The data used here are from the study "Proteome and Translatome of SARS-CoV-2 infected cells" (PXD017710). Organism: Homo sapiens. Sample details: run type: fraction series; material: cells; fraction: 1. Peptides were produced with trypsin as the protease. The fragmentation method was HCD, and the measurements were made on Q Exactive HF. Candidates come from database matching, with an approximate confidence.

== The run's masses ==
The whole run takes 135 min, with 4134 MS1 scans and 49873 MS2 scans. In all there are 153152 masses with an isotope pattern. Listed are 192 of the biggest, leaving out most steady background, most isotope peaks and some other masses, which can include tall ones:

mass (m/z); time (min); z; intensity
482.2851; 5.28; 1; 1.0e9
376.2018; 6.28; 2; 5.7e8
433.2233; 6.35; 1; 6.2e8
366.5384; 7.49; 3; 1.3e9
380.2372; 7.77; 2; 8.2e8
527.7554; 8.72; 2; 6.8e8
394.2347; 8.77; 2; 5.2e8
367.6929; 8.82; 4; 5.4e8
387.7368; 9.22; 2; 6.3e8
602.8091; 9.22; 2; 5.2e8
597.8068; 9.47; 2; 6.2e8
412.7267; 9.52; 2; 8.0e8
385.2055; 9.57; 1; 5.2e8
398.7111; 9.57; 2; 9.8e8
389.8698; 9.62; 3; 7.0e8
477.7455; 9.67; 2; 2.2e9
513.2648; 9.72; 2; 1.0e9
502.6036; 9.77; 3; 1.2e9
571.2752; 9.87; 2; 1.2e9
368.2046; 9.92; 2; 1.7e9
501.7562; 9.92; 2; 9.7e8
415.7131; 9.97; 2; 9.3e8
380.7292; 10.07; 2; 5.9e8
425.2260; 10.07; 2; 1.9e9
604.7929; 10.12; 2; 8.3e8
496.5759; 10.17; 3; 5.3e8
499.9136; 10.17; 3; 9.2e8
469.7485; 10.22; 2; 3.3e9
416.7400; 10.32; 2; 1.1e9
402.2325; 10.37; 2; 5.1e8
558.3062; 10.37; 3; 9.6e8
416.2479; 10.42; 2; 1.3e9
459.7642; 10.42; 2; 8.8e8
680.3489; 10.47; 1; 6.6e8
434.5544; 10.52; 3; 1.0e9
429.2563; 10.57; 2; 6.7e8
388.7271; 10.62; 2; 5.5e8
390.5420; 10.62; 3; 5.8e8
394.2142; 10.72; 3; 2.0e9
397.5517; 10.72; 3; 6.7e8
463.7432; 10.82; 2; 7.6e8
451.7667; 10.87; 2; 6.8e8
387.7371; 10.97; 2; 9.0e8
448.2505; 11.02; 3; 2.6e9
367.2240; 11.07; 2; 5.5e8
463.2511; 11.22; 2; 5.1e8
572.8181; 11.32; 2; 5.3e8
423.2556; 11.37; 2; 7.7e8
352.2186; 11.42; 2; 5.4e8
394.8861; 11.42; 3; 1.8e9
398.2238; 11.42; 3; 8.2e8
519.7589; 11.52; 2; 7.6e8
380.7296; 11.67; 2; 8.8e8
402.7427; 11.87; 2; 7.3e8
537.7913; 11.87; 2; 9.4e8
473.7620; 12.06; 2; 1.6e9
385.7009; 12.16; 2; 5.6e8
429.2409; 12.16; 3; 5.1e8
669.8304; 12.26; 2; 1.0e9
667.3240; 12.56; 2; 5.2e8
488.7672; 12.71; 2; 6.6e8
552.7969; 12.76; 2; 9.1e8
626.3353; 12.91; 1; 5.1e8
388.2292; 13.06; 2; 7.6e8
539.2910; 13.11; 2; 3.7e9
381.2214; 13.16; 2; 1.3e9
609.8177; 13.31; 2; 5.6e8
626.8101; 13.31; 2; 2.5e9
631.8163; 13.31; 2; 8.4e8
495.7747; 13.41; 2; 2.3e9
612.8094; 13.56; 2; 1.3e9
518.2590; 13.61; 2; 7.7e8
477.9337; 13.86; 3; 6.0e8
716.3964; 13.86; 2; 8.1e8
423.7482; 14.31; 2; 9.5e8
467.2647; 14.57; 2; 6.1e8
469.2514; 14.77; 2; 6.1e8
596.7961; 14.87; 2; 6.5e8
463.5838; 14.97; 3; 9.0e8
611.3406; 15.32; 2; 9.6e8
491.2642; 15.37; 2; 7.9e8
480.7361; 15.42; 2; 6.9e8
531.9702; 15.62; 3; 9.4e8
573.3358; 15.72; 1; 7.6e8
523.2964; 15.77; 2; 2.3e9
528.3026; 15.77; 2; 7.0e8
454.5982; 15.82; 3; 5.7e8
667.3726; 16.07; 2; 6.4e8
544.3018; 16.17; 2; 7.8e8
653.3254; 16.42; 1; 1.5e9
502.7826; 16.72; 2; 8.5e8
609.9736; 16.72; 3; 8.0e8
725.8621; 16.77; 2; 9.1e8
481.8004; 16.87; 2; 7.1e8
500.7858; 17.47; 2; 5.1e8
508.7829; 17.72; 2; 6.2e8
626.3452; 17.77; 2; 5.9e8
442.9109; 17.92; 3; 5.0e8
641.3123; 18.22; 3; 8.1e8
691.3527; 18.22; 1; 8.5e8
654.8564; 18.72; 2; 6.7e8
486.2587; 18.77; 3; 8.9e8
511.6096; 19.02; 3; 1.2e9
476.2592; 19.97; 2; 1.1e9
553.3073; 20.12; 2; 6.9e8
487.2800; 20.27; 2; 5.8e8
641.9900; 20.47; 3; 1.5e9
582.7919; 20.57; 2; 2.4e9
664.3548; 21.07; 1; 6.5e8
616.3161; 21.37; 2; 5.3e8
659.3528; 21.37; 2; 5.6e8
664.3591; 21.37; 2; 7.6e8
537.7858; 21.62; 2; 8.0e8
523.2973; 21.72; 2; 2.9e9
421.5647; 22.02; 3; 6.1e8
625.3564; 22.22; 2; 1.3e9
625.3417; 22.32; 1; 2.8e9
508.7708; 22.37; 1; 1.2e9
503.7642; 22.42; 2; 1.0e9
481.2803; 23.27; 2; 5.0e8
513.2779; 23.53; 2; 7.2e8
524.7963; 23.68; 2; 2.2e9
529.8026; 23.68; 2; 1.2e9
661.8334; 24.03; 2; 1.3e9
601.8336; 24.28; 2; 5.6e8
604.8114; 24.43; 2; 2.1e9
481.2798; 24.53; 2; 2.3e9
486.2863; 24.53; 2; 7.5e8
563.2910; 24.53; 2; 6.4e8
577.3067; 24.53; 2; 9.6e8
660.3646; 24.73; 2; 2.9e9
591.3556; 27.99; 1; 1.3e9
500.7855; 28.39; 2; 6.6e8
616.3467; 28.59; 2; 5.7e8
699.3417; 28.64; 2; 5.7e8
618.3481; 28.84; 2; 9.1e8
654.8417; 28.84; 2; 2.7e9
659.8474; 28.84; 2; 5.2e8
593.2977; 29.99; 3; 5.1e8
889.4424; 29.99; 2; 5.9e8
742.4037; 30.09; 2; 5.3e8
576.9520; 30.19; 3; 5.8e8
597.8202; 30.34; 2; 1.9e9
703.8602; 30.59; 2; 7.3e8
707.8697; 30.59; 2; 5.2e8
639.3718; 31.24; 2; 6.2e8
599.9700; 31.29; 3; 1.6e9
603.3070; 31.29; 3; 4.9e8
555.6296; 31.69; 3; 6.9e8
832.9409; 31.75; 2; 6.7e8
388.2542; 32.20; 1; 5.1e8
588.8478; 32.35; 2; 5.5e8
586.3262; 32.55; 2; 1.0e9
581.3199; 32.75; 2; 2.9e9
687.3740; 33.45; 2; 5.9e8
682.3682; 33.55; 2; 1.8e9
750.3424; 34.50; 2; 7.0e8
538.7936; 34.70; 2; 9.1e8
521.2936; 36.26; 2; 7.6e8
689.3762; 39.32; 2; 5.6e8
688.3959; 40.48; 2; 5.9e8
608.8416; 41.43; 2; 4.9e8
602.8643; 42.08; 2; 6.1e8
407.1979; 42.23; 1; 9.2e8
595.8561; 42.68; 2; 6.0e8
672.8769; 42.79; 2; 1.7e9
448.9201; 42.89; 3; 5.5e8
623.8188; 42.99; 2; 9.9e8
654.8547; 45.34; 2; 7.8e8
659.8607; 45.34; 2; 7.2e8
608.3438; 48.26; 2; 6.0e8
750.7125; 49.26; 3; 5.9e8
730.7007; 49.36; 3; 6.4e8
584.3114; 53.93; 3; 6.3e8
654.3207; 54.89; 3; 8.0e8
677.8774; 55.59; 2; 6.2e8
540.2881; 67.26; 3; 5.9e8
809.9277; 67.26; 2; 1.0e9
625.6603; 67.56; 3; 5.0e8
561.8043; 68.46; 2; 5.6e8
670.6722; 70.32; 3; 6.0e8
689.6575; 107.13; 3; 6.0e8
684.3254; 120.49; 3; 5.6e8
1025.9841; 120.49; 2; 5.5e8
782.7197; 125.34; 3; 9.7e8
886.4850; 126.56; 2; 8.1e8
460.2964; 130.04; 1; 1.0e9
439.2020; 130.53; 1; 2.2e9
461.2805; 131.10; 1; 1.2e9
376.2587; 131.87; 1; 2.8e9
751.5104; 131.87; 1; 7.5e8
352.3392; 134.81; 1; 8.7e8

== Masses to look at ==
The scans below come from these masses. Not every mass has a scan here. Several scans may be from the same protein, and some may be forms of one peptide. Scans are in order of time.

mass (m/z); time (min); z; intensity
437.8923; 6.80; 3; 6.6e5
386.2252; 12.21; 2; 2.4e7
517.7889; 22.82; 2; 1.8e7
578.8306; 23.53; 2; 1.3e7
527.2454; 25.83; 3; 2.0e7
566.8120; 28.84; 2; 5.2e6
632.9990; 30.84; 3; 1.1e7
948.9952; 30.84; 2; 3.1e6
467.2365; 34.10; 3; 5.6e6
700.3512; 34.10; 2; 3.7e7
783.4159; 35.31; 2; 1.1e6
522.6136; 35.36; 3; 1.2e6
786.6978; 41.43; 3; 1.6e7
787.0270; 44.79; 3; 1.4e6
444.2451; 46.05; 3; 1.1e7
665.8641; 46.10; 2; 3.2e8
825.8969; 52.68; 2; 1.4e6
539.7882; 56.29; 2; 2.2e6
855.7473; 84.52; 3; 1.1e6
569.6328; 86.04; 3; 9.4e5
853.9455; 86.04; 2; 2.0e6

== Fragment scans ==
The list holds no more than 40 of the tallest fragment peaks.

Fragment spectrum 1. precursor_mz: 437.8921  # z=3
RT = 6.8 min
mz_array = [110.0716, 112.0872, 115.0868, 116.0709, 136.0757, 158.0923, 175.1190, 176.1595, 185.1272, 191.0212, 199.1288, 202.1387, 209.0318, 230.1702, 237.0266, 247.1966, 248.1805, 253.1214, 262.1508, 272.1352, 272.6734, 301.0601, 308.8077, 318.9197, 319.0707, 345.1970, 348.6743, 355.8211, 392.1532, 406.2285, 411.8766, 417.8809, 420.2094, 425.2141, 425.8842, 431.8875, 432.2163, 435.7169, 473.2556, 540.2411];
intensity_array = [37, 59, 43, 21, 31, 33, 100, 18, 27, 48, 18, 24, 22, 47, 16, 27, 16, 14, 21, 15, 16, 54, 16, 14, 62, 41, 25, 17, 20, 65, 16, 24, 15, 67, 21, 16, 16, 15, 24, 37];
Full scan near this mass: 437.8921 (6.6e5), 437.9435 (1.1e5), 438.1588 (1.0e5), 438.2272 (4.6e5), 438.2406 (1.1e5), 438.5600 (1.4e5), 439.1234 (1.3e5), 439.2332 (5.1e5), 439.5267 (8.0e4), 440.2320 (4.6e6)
ID: (tmt)-DRDRDYSR
Confidence in the match: 99%
Runners-up: none found
Source protein: Ubiquitin-associated protein 2-like (UBAP2L, Q14157)
Labelled peaks:
ion	m/z
y1	175.1190
y2	262.1508
y3	425.2141
y4	540.2411
y5++	348.6743
b1	345.1970
y1-NH3	158.0923
b5-NH3++	435.7169
prec-H2O+++	431.8875
prec-NH3+++	432.2163
imm R-NH3	112.0872
imm Y	136.0757
whole tag	230.1702

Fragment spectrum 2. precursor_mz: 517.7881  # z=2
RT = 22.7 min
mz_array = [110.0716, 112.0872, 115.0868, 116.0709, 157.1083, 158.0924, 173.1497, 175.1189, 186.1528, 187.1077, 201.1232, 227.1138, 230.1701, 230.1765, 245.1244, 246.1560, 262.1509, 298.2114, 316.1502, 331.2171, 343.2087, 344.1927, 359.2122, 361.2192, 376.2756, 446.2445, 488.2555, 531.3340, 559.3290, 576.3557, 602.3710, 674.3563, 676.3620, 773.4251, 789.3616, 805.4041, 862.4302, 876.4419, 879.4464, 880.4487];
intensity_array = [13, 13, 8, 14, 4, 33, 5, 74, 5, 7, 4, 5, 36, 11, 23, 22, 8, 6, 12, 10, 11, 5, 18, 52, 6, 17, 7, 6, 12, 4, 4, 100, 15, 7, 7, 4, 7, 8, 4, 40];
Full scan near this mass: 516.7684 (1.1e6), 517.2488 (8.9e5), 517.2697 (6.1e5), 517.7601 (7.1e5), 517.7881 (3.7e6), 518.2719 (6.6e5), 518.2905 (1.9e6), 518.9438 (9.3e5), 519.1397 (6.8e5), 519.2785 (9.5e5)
ID: (tmt)-ESLDVSR
Confidence in the match: 99%
Runners-up: none found
Source protein: Prolyl 3-hydroxylase 1 (P3H1, Q32P28)
Labelled peaks:
ion	m/z
y1	175.1189
y2	262.1509
y3	361.2192
y6	676.3620
b1	359.2122
b2	446.2445
b3	559.3290
b4	674.3563
b5	773.4251
y1-H2O	157.1083
y1-NH3	158.0924
y2-NH3	245.1244
y3-H2O	343.2087
y3-NH3	344.1927
a1	331.2171
a3	531.3340
internal VS	187.1077
internal SL	201.1232
internal SLD	316.1502
imm R-NH3	112.0872
whole tag	230.1701

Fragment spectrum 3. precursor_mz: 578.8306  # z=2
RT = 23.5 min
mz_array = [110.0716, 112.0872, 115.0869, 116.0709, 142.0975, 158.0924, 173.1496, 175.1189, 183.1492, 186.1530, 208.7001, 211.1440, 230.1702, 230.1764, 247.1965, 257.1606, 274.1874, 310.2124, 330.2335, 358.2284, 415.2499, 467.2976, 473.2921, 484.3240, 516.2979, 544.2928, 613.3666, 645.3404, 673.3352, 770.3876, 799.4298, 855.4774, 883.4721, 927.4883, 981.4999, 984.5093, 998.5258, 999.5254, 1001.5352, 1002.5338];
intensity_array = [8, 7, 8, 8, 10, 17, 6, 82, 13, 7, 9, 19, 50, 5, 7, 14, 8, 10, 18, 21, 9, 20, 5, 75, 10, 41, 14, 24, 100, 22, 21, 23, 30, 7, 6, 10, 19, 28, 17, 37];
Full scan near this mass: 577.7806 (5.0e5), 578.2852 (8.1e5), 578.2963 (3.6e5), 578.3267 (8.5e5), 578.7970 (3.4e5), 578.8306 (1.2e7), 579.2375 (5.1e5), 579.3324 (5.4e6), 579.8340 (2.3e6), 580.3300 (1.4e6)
ID: (tmt)-QGEEPLVR
Confidence in the match: 99%
Runners-up: none found
Source protein: Zinc finger CCCH domain-containing protein 11A (ZC3H11A, O75152) (or a close relative)
Labelled peaks:
ion	m/z
y1	175.1189
y2	274.1874
y4	484.3240
y5	613.3666
y7	799.4298
b1	358.2284
b2	415.2499
b3	544.2928
b4	673.3352
b5	770.3876
b6	883.4721
y1-NH3	158.0924
y2-NH3	257.1606
y4-NH3	467.2976
a1	330.2335
a3	516.2979
a4	645.3404
a6	855.4774
internal PL-CO	183.1492
internal PL	211.1440
internal PLV	310.2124
imm R-NH3	112.0872
whole tag	230.1702

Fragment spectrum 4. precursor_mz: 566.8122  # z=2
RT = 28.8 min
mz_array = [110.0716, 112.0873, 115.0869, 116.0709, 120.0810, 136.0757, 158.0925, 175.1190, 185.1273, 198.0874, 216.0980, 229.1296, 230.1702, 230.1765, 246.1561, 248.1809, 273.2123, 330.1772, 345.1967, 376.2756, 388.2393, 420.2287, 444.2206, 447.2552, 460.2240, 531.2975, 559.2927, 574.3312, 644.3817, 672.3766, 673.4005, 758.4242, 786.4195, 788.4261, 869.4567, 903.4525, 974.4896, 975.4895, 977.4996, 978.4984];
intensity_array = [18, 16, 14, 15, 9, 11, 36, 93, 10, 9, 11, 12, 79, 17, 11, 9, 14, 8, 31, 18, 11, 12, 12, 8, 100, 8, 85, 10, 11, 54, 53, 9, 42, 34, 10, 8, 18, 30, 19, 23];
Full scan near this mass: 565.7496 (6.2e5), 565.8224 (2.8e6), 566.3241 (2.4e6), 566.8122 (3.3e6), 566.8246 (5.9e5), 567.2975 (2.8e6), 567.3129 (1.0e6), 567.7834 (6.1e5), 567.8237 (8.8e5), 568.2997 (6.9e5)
ID: (tmt)-DDVLNTAR
Confidence in the match: 99%
Runners-up: none found
Source protein: Trimethyllysine dioxygenase, mitochondrial (TMLHE, Q9NVH6)
Labelled peaks:
ion	m/z
y1	175.1190
y2	246.1561
y5	574.3312
y6	673.4005
y7	788.4261
b1	345.1967
b2	460.2240
b3	559.2927
b4	672.3766
b5	786.4195
y1-NH3	158.0925
y2-NH3	229.1296
y3-NH3	330.1772
y4-NH3	444.2206
b6-H2O	869.4567
a3	531.2975
a4	644.3817
a5	758.4242
internal NT-H2O	198.0874
internal NT	216.0980
imm R-NH3	112.0873
whole tag	230.1702

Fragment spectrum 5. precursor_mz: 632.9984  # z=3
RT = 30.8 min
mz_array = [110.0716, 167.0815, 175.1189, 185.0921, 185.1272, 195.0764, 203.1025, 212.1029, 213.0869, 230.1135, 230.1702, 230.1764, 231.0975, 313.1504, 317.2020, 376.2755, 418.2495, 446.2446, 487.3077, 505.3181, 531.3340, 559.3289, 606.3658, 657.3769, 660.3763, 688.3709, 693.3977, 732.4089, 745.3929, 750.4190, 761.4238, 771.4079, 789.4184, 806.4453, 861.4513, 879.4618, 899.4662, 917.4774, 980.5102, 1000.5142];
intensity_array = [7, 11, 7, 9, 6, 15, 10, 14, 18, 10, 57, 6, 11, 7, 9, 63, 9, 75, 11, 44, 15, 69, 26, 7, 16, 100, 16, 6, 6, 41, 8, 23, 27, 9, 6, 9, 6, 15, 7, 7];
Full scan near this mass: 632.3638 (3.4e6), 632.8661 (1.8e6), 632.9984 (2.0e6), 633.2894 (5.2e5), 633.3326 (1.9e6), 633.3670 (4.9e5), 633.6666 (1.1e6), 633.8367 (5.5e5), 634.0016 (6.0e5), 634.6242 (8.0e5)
ID: (tmt)-SEIETQTEGSTEK(tmt)
Confidence in the match: 99%
Runners-up: none found
Source protein: Optineurin (OPTN, Q96CV9)
Labelled peaks:
ion	m/z
y1	376.2755
y2	505.3181
y3	606.3658
y4	693.3977
y5	750.4190
y6	879.4618
y7	980.5102
b1	317.2020
b2	446.2446
b3	559.3289
b4	688.3709
b5	789.4184
b6	917.4774
y2-H2O	487.3077
y5-H2O	732.4089
y6-H2O	861.4513
b5-H2O	771.4079
b6-H2O	899.4662
b7-H2O	1000.5142
a2	418.2495
a3	531.3340
a4	660.3763
a5	761.4238
internal ET-CO	203.1025
internal TQ-H2O	212.1029
internal ET-H2O	213.0869
internal TQ	230.1135
internal ET	231.0975
whole tag	230.1702

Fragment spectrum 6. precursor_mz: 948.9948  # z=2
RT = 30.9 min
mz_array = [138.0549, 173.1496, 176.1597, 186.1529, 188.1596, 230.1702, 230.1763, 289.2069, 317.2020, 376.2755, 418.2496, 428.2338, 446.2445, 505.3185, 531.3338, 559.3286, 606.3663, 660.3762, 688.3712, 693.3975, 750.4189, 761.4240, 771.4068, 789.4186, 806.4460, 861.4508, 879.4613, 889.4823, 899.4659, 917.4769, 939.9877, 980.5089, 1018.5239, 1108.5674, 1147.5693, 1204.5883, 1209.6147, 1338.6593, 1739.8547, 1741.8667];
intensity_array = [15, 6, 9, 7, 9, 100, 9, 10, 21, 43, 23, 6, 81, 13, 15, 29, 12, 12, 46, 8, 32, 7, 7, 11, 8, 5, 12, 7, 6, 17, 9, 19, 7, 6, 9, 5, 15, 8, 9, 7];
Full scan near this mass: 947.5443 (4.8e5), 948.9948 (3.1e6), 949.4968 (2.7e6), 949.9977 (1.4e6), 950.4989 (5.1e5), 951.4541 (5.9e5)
The same neutral mass as scan 5, in a different charge state and at about the same time. Recurring here: that scan's b6, y1, y2, y3, y4, y5, y6 and y7.
ID: (tmt)-SEIETQTEGSTEK(tmt)
Confidence in the match: 99%
Runners-up: none found
Source protein: Optineurin (OPTN, Q96CV9)
Labelled peaks:
ion	m/z
y1	376.2755
y2	505.3185
y3	606.3663
y4	693.3975
y5	750.4189
y6	879.4613
y7	980.5089
y8	1108.5674
y9	1209.6147
y10	1338.6593
b1	317.2020
b2	446.2445
b3	559.3286
b4	688.3712
b5	789.4186
b6	917.4769
b7	1018.5239
b8	1147.5693
b9	1204.5883
y6-H2O	861.4508
b2-H2O	428.2338
b5-H2O	771.4068
b6-H2O	899.4659
a1	289.2069
a2	418.2496
a3	531.3338
a4	660.3762
a5	761.4240
a6	889.4823
prec-H2O++	939.9877
whole tag	230.1702

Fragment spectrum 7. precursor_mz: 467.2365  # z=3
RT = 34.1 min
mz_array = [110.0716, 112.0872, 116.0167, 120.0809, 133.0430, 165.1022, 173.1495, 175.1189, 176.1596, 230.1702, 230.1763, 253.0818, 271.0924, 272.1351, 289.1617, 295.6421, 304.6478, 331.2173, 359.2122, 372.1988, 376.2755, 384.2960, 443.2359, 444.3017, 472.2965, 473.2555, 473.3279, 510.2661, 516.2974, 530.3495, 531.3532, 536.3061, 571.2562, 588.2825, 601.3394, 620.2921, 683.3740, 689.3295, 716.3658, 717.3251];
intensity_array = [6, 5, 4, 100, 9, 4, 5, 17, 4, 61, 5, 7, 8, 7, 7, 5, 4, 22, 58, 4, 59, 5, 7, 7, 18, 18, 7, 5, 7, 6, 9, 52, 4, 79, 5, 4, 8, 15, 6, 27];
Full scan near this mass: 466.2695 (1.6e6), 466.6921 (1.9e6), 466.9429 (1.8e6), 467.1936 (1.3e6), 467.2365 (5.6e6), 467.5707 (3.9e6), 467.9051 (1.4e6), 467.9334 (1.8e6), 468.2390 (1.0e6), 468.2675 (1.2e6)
ID: (tmt)-ENDEFC(cam)K(tmt)
Confidence in the match: 99%
Runners-up: none found
Source protein: Sorbitol dehydrogenase (SORD, Q00796)
Labelled peaks:
ion	m/z
y1	376.2755
y2	536.3061
y3	683.3740
b1	359.2122
b2	473.2555
b3	588.2825
b4	717.3251
b3-NH3	571.2562
a1	331.2173
a4	689.3295
imm F	120.0809
imm C(cam)	133.0430
whole tag	230.1702

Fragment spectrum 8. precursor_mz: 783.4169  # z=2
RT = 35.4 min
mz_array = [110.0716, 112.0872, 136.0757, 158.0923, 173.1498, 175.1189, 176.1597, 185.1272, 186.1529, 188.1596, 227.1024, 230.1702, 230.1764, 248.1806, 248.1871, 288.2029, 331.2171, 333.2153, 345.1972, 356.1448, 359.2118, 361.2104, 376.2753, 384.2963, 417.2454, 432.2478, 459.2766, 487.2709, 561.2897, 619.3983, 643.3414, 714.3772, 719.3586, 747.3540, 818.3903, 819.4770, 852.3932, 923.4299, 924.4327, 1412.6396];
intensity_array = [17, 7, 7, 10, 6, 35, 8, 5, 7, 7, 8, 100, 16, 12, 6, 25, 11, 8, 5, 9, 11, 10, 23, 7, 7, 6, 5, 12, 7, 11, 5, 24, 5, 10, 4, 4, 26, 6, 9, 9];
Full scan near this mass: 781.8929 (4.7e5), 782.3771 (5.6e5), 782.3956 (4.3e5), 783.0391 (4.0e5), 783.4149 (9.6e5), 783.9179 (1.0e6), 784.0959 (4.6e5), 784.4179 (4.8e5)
ID: (tmt)-MAEGEAEGSVK(tmt)
Confidence in the match: 99%
Runners-up: none found
Source protein: Optineurin (OPTN, Q96CV9)
Labelled peaks:
ion	m/z
y1	376.2753
y4	619.3983
y6	819.4770
b1	361.2104
b2	432.2478
b3	561.2897
b5	747.3540
b6	818.3903
a1	333.2153
a5	719.3586
whole tag	230.1702

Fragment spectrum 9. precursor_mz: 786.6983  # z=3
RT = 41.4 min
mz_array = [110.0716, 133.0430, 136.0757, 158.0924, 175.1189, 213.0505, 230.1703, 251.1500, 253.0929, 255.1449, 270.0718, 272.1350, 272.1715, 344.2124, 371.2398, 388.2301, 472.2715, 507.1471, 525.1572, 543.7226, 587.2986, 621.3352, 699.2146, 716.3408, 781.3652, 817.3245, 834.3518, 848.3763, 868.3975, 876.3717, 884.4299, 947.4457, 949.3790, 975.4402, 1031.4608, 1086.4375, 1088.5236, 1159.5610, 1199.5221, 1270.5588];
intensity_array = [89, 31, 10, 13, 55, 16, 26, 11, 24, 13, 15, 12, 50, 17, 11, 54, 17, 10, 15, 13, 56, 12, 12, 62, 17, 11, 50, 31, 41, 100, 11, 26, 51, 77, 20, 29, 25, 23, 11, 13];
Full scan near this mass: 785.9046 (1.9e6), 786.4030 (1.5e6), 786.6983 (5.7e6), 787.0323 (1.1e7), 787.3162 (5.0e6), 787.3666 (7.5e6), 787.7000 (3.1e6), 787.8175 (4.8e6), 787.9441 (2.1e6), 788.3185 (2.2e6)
ID: (tmt)-NQDEC(cam)VIALHDC(cam)NGDVNR
Confidence in the match: 99%
Runners-up: none found
Source protein: Ubiquitin-associated protein 2-like (UBAP2L, Q14157)
Labelled peaks:
ion	m/z
y1	175.1189
y3	388.2301
y7	834.3518
y8	949.3790
y9	1086.4375
y9++	543.7226
y10	1199.5221
y11	1270.5588
b1	344.2124
b2	472.2715
b3	587.2986
b4	716.3408
b5	876.3717
b6	975.4402
b7	1088.5236
b8	1159.5610
y1-NH3	158.0924
y2-NH3	272.1350
y7-NH3	817.3245
a5	848.3763
a6	947.4457
internal LH	251.1500
internal HD	253.0929
imm H	110.0716
imm C(cam)	133.0430
whole tag	230.1703

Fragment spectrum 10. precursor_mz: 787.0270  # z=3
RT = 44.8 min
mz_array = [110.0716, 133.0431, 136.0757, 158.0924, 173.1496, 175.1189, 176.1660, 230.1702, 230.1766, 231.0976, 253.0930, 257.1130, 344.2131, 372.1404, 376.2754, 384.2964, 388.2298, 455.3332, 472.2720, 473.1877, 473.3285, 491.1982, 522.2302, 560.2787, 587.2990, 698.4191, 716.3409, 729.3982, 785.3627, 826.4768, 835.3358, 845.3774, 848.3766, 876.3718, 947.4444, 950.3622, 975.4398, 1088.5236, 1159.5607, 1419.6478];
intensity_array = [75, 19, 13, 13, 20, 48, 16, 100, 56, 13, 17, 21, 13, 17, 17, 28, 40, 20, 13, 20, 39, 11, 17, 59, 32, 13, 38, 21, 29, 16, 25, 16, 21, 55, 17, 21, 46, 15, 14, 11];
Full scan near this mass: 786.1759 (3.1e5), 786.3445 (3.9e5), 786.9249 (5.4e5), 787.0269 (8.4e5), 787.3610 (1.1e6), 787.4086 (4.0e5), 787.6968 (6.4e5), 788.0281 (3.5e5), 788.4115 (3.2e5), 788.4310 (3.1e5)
Relative to scan 9, this peptide measures about 0.99 Da heavier. Recurring here: scan 9's b3, b4, b5, b6, b7, b8, y1 and y3. Moved by the same mass: scan 9's y7 to 835.3358, y8 to 950.3622.
ID: (tmt)-NQDEC(cam)VIALHDC(cam)N(deam)GDVNR
Confidence in the match: 99%
Runners-up: none found
Source protein: Ubiquitin-associated protein 2-like (UBAP2L, Q14157)
Labelled peaks:
ion	m/z
y1	175.1189
y3	388.2298
y5	560.2787
y7	835.3358
y8	950.3622
b1	344.2131
b2	472.2720
b3	587.2990
b4	716.3409
b5	876.3718
b6	975.4398
b7	1088.5236
b8	1159.5607
y1-NH3	158.0924
a5	848.3766
a6	947.4444
internal HD	253.0930
imm H	110.0716
imm C(cam)	133.0431
whole tag	230.1702

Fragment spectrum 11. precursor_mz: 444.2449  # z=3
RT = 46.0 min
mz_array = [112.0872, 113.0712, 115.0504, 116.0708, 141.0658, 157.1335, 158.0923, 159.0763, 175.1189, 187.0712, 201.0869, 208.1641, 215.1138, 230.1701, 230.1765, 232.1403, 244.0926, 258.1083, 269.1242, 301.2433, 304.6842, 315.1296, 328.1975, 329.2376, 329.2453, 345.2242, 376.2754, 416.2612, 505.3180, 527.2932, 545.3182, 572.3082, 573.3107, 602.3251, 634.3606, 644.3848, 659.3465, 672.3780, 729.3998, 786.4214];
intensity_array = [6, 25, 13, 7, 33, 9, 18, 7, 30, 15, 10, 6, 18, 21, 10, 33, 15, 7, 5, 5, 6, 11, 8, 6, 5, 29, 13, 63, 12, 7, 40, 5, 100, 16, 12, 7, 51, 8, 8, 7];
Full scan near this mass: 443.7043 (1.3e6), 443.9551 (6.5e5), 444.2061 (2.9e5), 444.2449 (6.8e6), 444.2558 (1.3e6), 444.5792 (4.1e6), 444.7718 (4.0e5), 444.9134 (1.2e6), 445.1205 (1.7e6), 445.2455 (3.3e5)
ID: (tmt)-VDEVGGEALGR
Confidence in the match: 99%
Runners-up: none found
Source protein: Hemoglobin fetal subunit beta (P02081, Bos taurus) (or a close relative), a common contaminant
Labelled peaks:
ion	m/z
y1	175.1189
y2	232.1403
y3	345.2242
y4	416.2612
y6	602.3251
y7	659.3465
b1	329.2376
b3	573.3107
b4	672.3780
b5	729.3998
b6	786.4214
y1-NH3	158.0923
y2-NH3	215.1138
y3-NH3	328.1975
y5-H2O	527.2932
a1	301.2433
a3	545.3182
a4	644.3848
internal GG	115.0504
internal GE-CO	159.0763
internal GE	187.0712
internal EA	201.0869
internal GGE	244.0926
internal GEA	258.1083
internal GGEA	315.1296
imm R-NH3	112.0872
whole tag	230.1701

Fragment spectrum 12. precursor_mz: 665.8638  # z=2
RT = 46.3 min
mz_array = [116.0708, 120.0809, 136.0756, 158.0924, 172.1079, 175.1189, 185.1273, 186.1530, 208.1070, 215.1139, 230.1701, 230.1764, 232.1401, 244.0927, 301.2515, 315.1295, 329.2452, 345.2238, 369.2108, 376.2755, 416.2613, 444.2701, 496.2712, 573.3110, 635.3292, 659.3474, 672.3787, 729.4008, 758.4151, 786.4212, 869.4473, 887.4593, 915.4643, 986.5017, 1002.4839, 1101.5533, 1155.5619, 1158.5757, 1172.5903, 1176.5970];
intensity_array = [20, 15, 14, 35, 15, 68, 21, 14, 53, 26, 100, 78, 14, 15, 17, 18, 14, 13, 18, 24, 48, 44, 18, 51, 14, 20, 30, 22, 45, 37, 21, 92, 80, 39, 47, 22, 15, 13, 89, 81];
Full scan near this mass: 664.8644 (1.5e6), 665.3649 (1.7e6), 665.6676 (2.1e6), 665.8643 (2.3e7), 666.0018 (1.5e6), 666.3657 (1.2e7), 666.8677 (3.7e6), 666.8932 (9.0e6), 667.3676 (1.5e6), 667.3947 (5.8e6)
Same neutral mass as scan 11, at another charge and at about the same time. The peaks in common include scan 11's b4, b5, b6, y1, y2, y3, y4 and y7.
ID: (tmt)-VDEVGGEALGR
Confidence in the match: 99%
Runners-up: none found
Source protein: Hemoglobin fetal subunit beta (P02081, Bos taurus) (or a close relative), a common contaminant
Labelled peaks:
ion	m/z
y1	175.1189
y2	232.1401
y3	345.2238
y4	416.2613
y7	659.3474
y8	758.4151
y9	887.4593
y10	1002.4839
b2	444.2701
b3	573.3110
b4	672.3787
b5	729.4008
b6	786.4212
b7	915.4643
b8	986.5017
y1-NH3	158.0924
y2-NH3	215.1139
y9-H2O	869.4473
internal AL	185.1273
internal GGE	244.0927
internal GGEA	315.1295
whole tag	230.1701

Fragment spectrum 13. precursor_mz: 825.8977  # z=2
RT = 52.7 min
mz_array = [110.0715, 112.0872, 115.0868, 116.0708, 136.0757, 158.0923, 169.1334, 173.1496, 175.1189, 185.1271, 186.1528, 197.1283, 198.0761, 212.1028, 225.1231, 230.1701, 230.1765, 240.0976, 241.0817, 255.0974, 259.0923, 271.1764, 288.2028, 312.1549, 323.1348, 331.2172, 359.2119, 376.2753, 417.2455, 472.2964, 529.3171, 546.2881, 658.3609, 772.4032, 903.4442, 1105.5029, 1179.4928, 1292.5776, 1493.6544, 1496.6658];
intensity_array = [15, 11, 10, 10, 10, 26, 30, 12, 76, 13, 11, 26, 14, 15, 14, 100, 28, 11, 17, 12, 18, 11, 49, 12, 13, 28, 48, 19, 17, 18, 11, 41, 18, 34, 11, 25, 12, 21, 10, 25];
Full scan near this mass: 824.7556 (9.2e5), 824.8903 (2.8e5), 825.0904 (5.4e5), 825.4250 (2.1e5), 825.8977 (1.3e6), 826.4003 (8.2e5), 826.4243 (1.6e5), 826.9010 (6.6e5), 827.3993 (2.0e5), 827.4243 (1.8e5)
ID: (tmt)-ELGENMSDEELR
Confidence in the match: 99%
Runners-up: none found
Source protein: Centrin-3 (CETN3, O15182)
Labelled peaks:
ion	m/z
y1	175.1189
y2	288.2028
y3	417.2455
y4	546.2881
y10	1179.4928
y11	1292.5776
b1	359.2119
b2	472.2964
b3	529.3171
b4	658.3609
b5	772.4032
b6	903.4442
b8	1105.5029
y1-NH3	158.0923
y2-NH3	271.1764
a1	331.2172
internal EE-H2O	241.0817
internal EE	259.0923
imm R-NH3	112.0872
whole tag	230.1701

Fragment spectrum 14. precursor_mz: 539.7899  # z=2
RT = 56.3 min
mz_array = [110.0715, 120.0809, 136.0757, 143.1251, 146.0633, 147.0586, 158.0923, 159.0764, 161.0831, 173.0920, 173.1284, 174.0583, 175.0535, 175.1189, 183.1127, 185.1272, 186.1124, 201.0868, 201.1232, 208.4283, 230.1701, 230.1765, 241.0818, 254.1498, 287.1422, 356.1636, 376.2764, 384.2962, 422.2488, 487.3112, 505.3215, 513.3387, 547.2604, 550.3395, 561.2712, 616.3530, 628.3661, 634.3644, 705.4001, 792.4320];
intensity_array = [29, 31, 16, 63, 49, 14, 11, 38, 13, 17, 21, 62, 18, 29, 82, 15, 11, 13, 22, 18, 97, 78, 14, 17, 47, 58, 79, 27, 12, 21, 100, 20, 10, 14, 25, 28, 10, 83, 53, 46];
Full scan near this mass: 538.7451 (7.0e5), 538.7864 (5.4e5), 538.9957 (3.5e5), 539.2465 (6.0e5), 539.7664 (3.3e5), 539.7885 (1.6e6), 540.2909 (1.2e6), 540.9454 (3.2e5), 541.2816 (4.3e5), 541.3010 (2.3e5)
ID: (ac)-MLSAEEK(tmt)
Confidence in the match: 90%
Runners-up: none found
Source protein: Hemoglobin fetal subunit beta (P02081, Bos taurus) (or a close relative), a common contaminant
Labelled peaks:
ion	m/z
y1	376.2764
y2	505.3215
y3	634.3644
y4	705.4001
y5	792.4320
b1	174.0583
b2	287.1422
y2-H2O	487.3112
y3-H2O	616.3530
b3-H2O	356.1636
a1	146.0633
internal SA	159.0764
internal AE-CO	173.0920
internal LS-CO	173.1284
internal LS-H2O	183.1127
internal AE	201.0868
internal LS	201.1232
whole tag	230.1701

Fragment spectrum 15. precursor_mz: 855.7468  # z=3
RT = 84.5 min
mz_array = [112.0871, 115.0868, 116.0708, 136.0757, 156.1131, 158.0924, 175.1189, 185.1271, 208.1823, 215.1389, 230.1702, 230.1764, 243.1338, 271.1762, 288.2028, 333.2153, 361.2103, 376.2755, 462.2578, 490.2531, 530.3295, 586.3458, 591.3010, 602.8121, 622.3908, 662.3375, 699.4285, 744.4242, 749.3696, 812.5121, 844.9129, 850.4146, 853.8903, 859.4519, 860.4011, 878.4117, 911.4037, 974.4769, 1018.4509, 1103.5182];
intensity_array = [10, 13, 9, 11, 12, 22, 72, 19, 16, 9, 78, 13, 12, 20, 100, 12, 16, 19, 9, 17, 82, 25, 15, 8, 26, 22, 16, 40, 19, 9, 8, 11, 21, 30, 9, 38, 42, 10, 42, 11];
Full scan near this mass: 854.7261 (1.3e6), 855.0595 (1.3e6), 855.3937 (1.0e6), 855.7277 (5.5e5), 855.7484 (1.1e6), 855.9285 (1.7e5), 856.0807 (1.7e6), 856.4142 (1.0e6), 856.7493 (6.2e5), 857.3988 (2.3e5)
ID: (tmt)-METASELGREEEDDVDLELR
Confidence in the match: 99%
Runners-up: none found
Source protein: Pre-mRNA-splicing factor SYF1 (XAB2, Q9HCS7)
Labelled peaks:
ion	m/z
y1	175.1189
y2	288.2028
y4	530.3295
y6	744.4242
y7	859.4519
y8	974.4769
y9	1103.5182
b1	361.2103
b2	490.2531
b3	591.3010
b4	662.3375
b5	749.3696
b6	878.4117
b9++	602.8121
b13++	853.8903
b14++	911.4037
b16++	1018.4509
y1-NH3	158.0924
y2-NH3	271.1762
b6-H2O	860.4011
a1	333.2153
a2	462.2578
a6	850.4146
internal EL-CO	215.1389
internal EL	243.1338
imm R-NH3	112.0871
whole tag	230.1702

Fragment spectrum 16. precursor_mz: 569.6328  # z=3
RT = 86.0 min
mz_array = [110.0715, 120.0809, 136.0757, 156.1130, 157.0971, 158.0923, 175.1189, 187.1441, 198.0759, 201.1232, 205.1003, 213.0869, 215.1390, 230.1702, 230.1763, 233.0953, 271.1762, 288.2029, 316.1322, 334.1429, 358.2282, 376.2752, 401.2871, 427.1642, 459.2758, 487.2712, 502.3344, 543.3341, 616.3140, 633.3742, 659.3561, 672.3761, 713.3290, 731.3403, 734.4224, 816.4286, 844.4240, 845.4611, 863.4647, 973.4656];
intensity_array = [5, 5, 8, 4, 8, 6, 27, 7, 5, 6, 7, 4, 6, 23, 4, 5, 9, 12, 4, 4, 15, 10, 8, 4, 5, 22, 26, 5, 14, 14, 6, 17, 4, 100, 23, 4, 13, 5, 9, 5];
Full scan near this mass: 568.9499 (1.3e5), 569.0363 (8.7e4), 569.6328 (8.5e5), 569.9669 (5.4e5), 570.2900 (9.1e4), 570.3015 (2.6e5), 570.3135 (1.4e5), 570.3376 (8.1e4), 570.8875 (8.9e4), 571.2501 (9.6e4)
ID: (tmt)-QEEDLETMTILR
Confidence in the match: 99%
Runners-up: none found
Source protein: Optineurin (OPTN, Q96CV9)
Labelled peaks:
ion	m/z
y1	175.1189
y2	288.2029
y3	401.2871
y4	502.3344
y5	633.3742
y6	734.4224
y7	863.4647
b1	358.2282
b2	487.2712
b3	616.3140
b4	731.3403
b5	844.4240
b6	973.4656
y1-NH3	158.0923
y2-NH3	271.1762
y7-H2O	845.4611
b4-H2O	713.3290
a2	459.2758
a5	816.4286
internal TI-CO	187.1441
internal TM-CO	205.1003
internal TI	215.1390
internal TM	233.0953
internal TMT-H2O	316.1322
internal TMT	334.1429
whole tag	230.1702

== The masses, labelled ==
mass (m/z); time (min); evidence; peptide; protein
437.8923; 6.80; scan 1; (tmt)-DRDRDYSR; UBAP2L
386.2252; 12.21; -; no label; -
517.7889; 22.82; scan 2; (tmt)-ESLDVSR; P3H1
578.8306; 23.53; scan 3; (tmt)-QGEEPLVR; ZC3H11A (or a close relative)
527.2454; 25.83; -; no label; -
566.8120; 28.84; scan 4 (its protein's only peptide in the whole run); (tmt)-DDVLNTAR; TMLHE (rests on one peptide)
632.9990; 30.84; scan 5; (tmt)-SEIETQTEGSTEK(tmt); OPTN
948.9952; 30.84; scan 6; (tmt)-SEIETQTEGSTEK(tmt); OPTN
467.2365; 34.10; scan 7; (tmt)-ENDEFC(cam)K(tmt); SORD
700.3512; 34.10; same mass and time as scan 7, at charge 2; (tmt)-ENDEFC(cam)K(tmt); SORD
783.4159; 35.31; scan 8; (tmt)-MAEGEAEGSVK(tmt); OPTN
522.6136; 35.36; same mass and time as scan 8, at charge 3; (tmt)-MAEGEAEGSVK(tmt); OPTN
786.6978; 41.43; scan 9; (tmt)-NQDEC(cam)VIALHDC(cam)NGDVNR; UBAP2L
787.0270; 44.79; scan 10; (tmt)-NQDEC(cam)VIALHDC(cam)N(deam)GDVNR; UBAP2L
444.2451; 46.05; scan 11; (tmt)-VDEVGGEALGR; Hemoglobin fetal subunit beta (P02081) of Bos taurus (or a close relative), a contaminant
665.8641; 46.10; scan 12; (tmt)-VDEVGGEALGR; Hemoglobin fetal subunit beta (P02081) of Bos taurus (or a close relative), a contaminant
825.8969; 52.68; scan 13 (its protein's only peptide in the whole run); (tmt)-ELGENMSDEELR; CETN3 (rests on one peptide)
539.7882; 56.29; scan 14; (ac)-MLSAEEK(tmt); Hemoglobin fetal subunit beta (P02081) of Bos taurus (or a close relative), a contaminant
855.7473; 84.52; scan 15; (tmt)-METASELGREEEDDVDLELR; XAB2
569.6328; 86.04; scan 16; (tmt)-QEEDLETMTILR; OPTN
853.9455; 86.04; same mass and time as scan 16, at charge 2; (tmt)-QEEDLETMTILR; OPTN

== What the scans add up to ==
- Scans 1, 9 and 10: 2 peptides of Ubiquitin-associated protein 2-like (UBAP2L, Q14157). These scans cover residues 64-81 and 125-132 of its 1087 residues.
- Scans 5, 6, 8 and 16: 3 peptides of Optineurin (OPTN, Q96CV9). These scans cover residues 183-193, 272-284 and 454-465 of its 577 residues.
- Scans 11, 12 and 14: 2 peptides of Hemoglobin fetal subunit beta (P02081, Bos taurus), a common contaminant. These scans cover residues 1-7 and 19-29 of its 145 residues.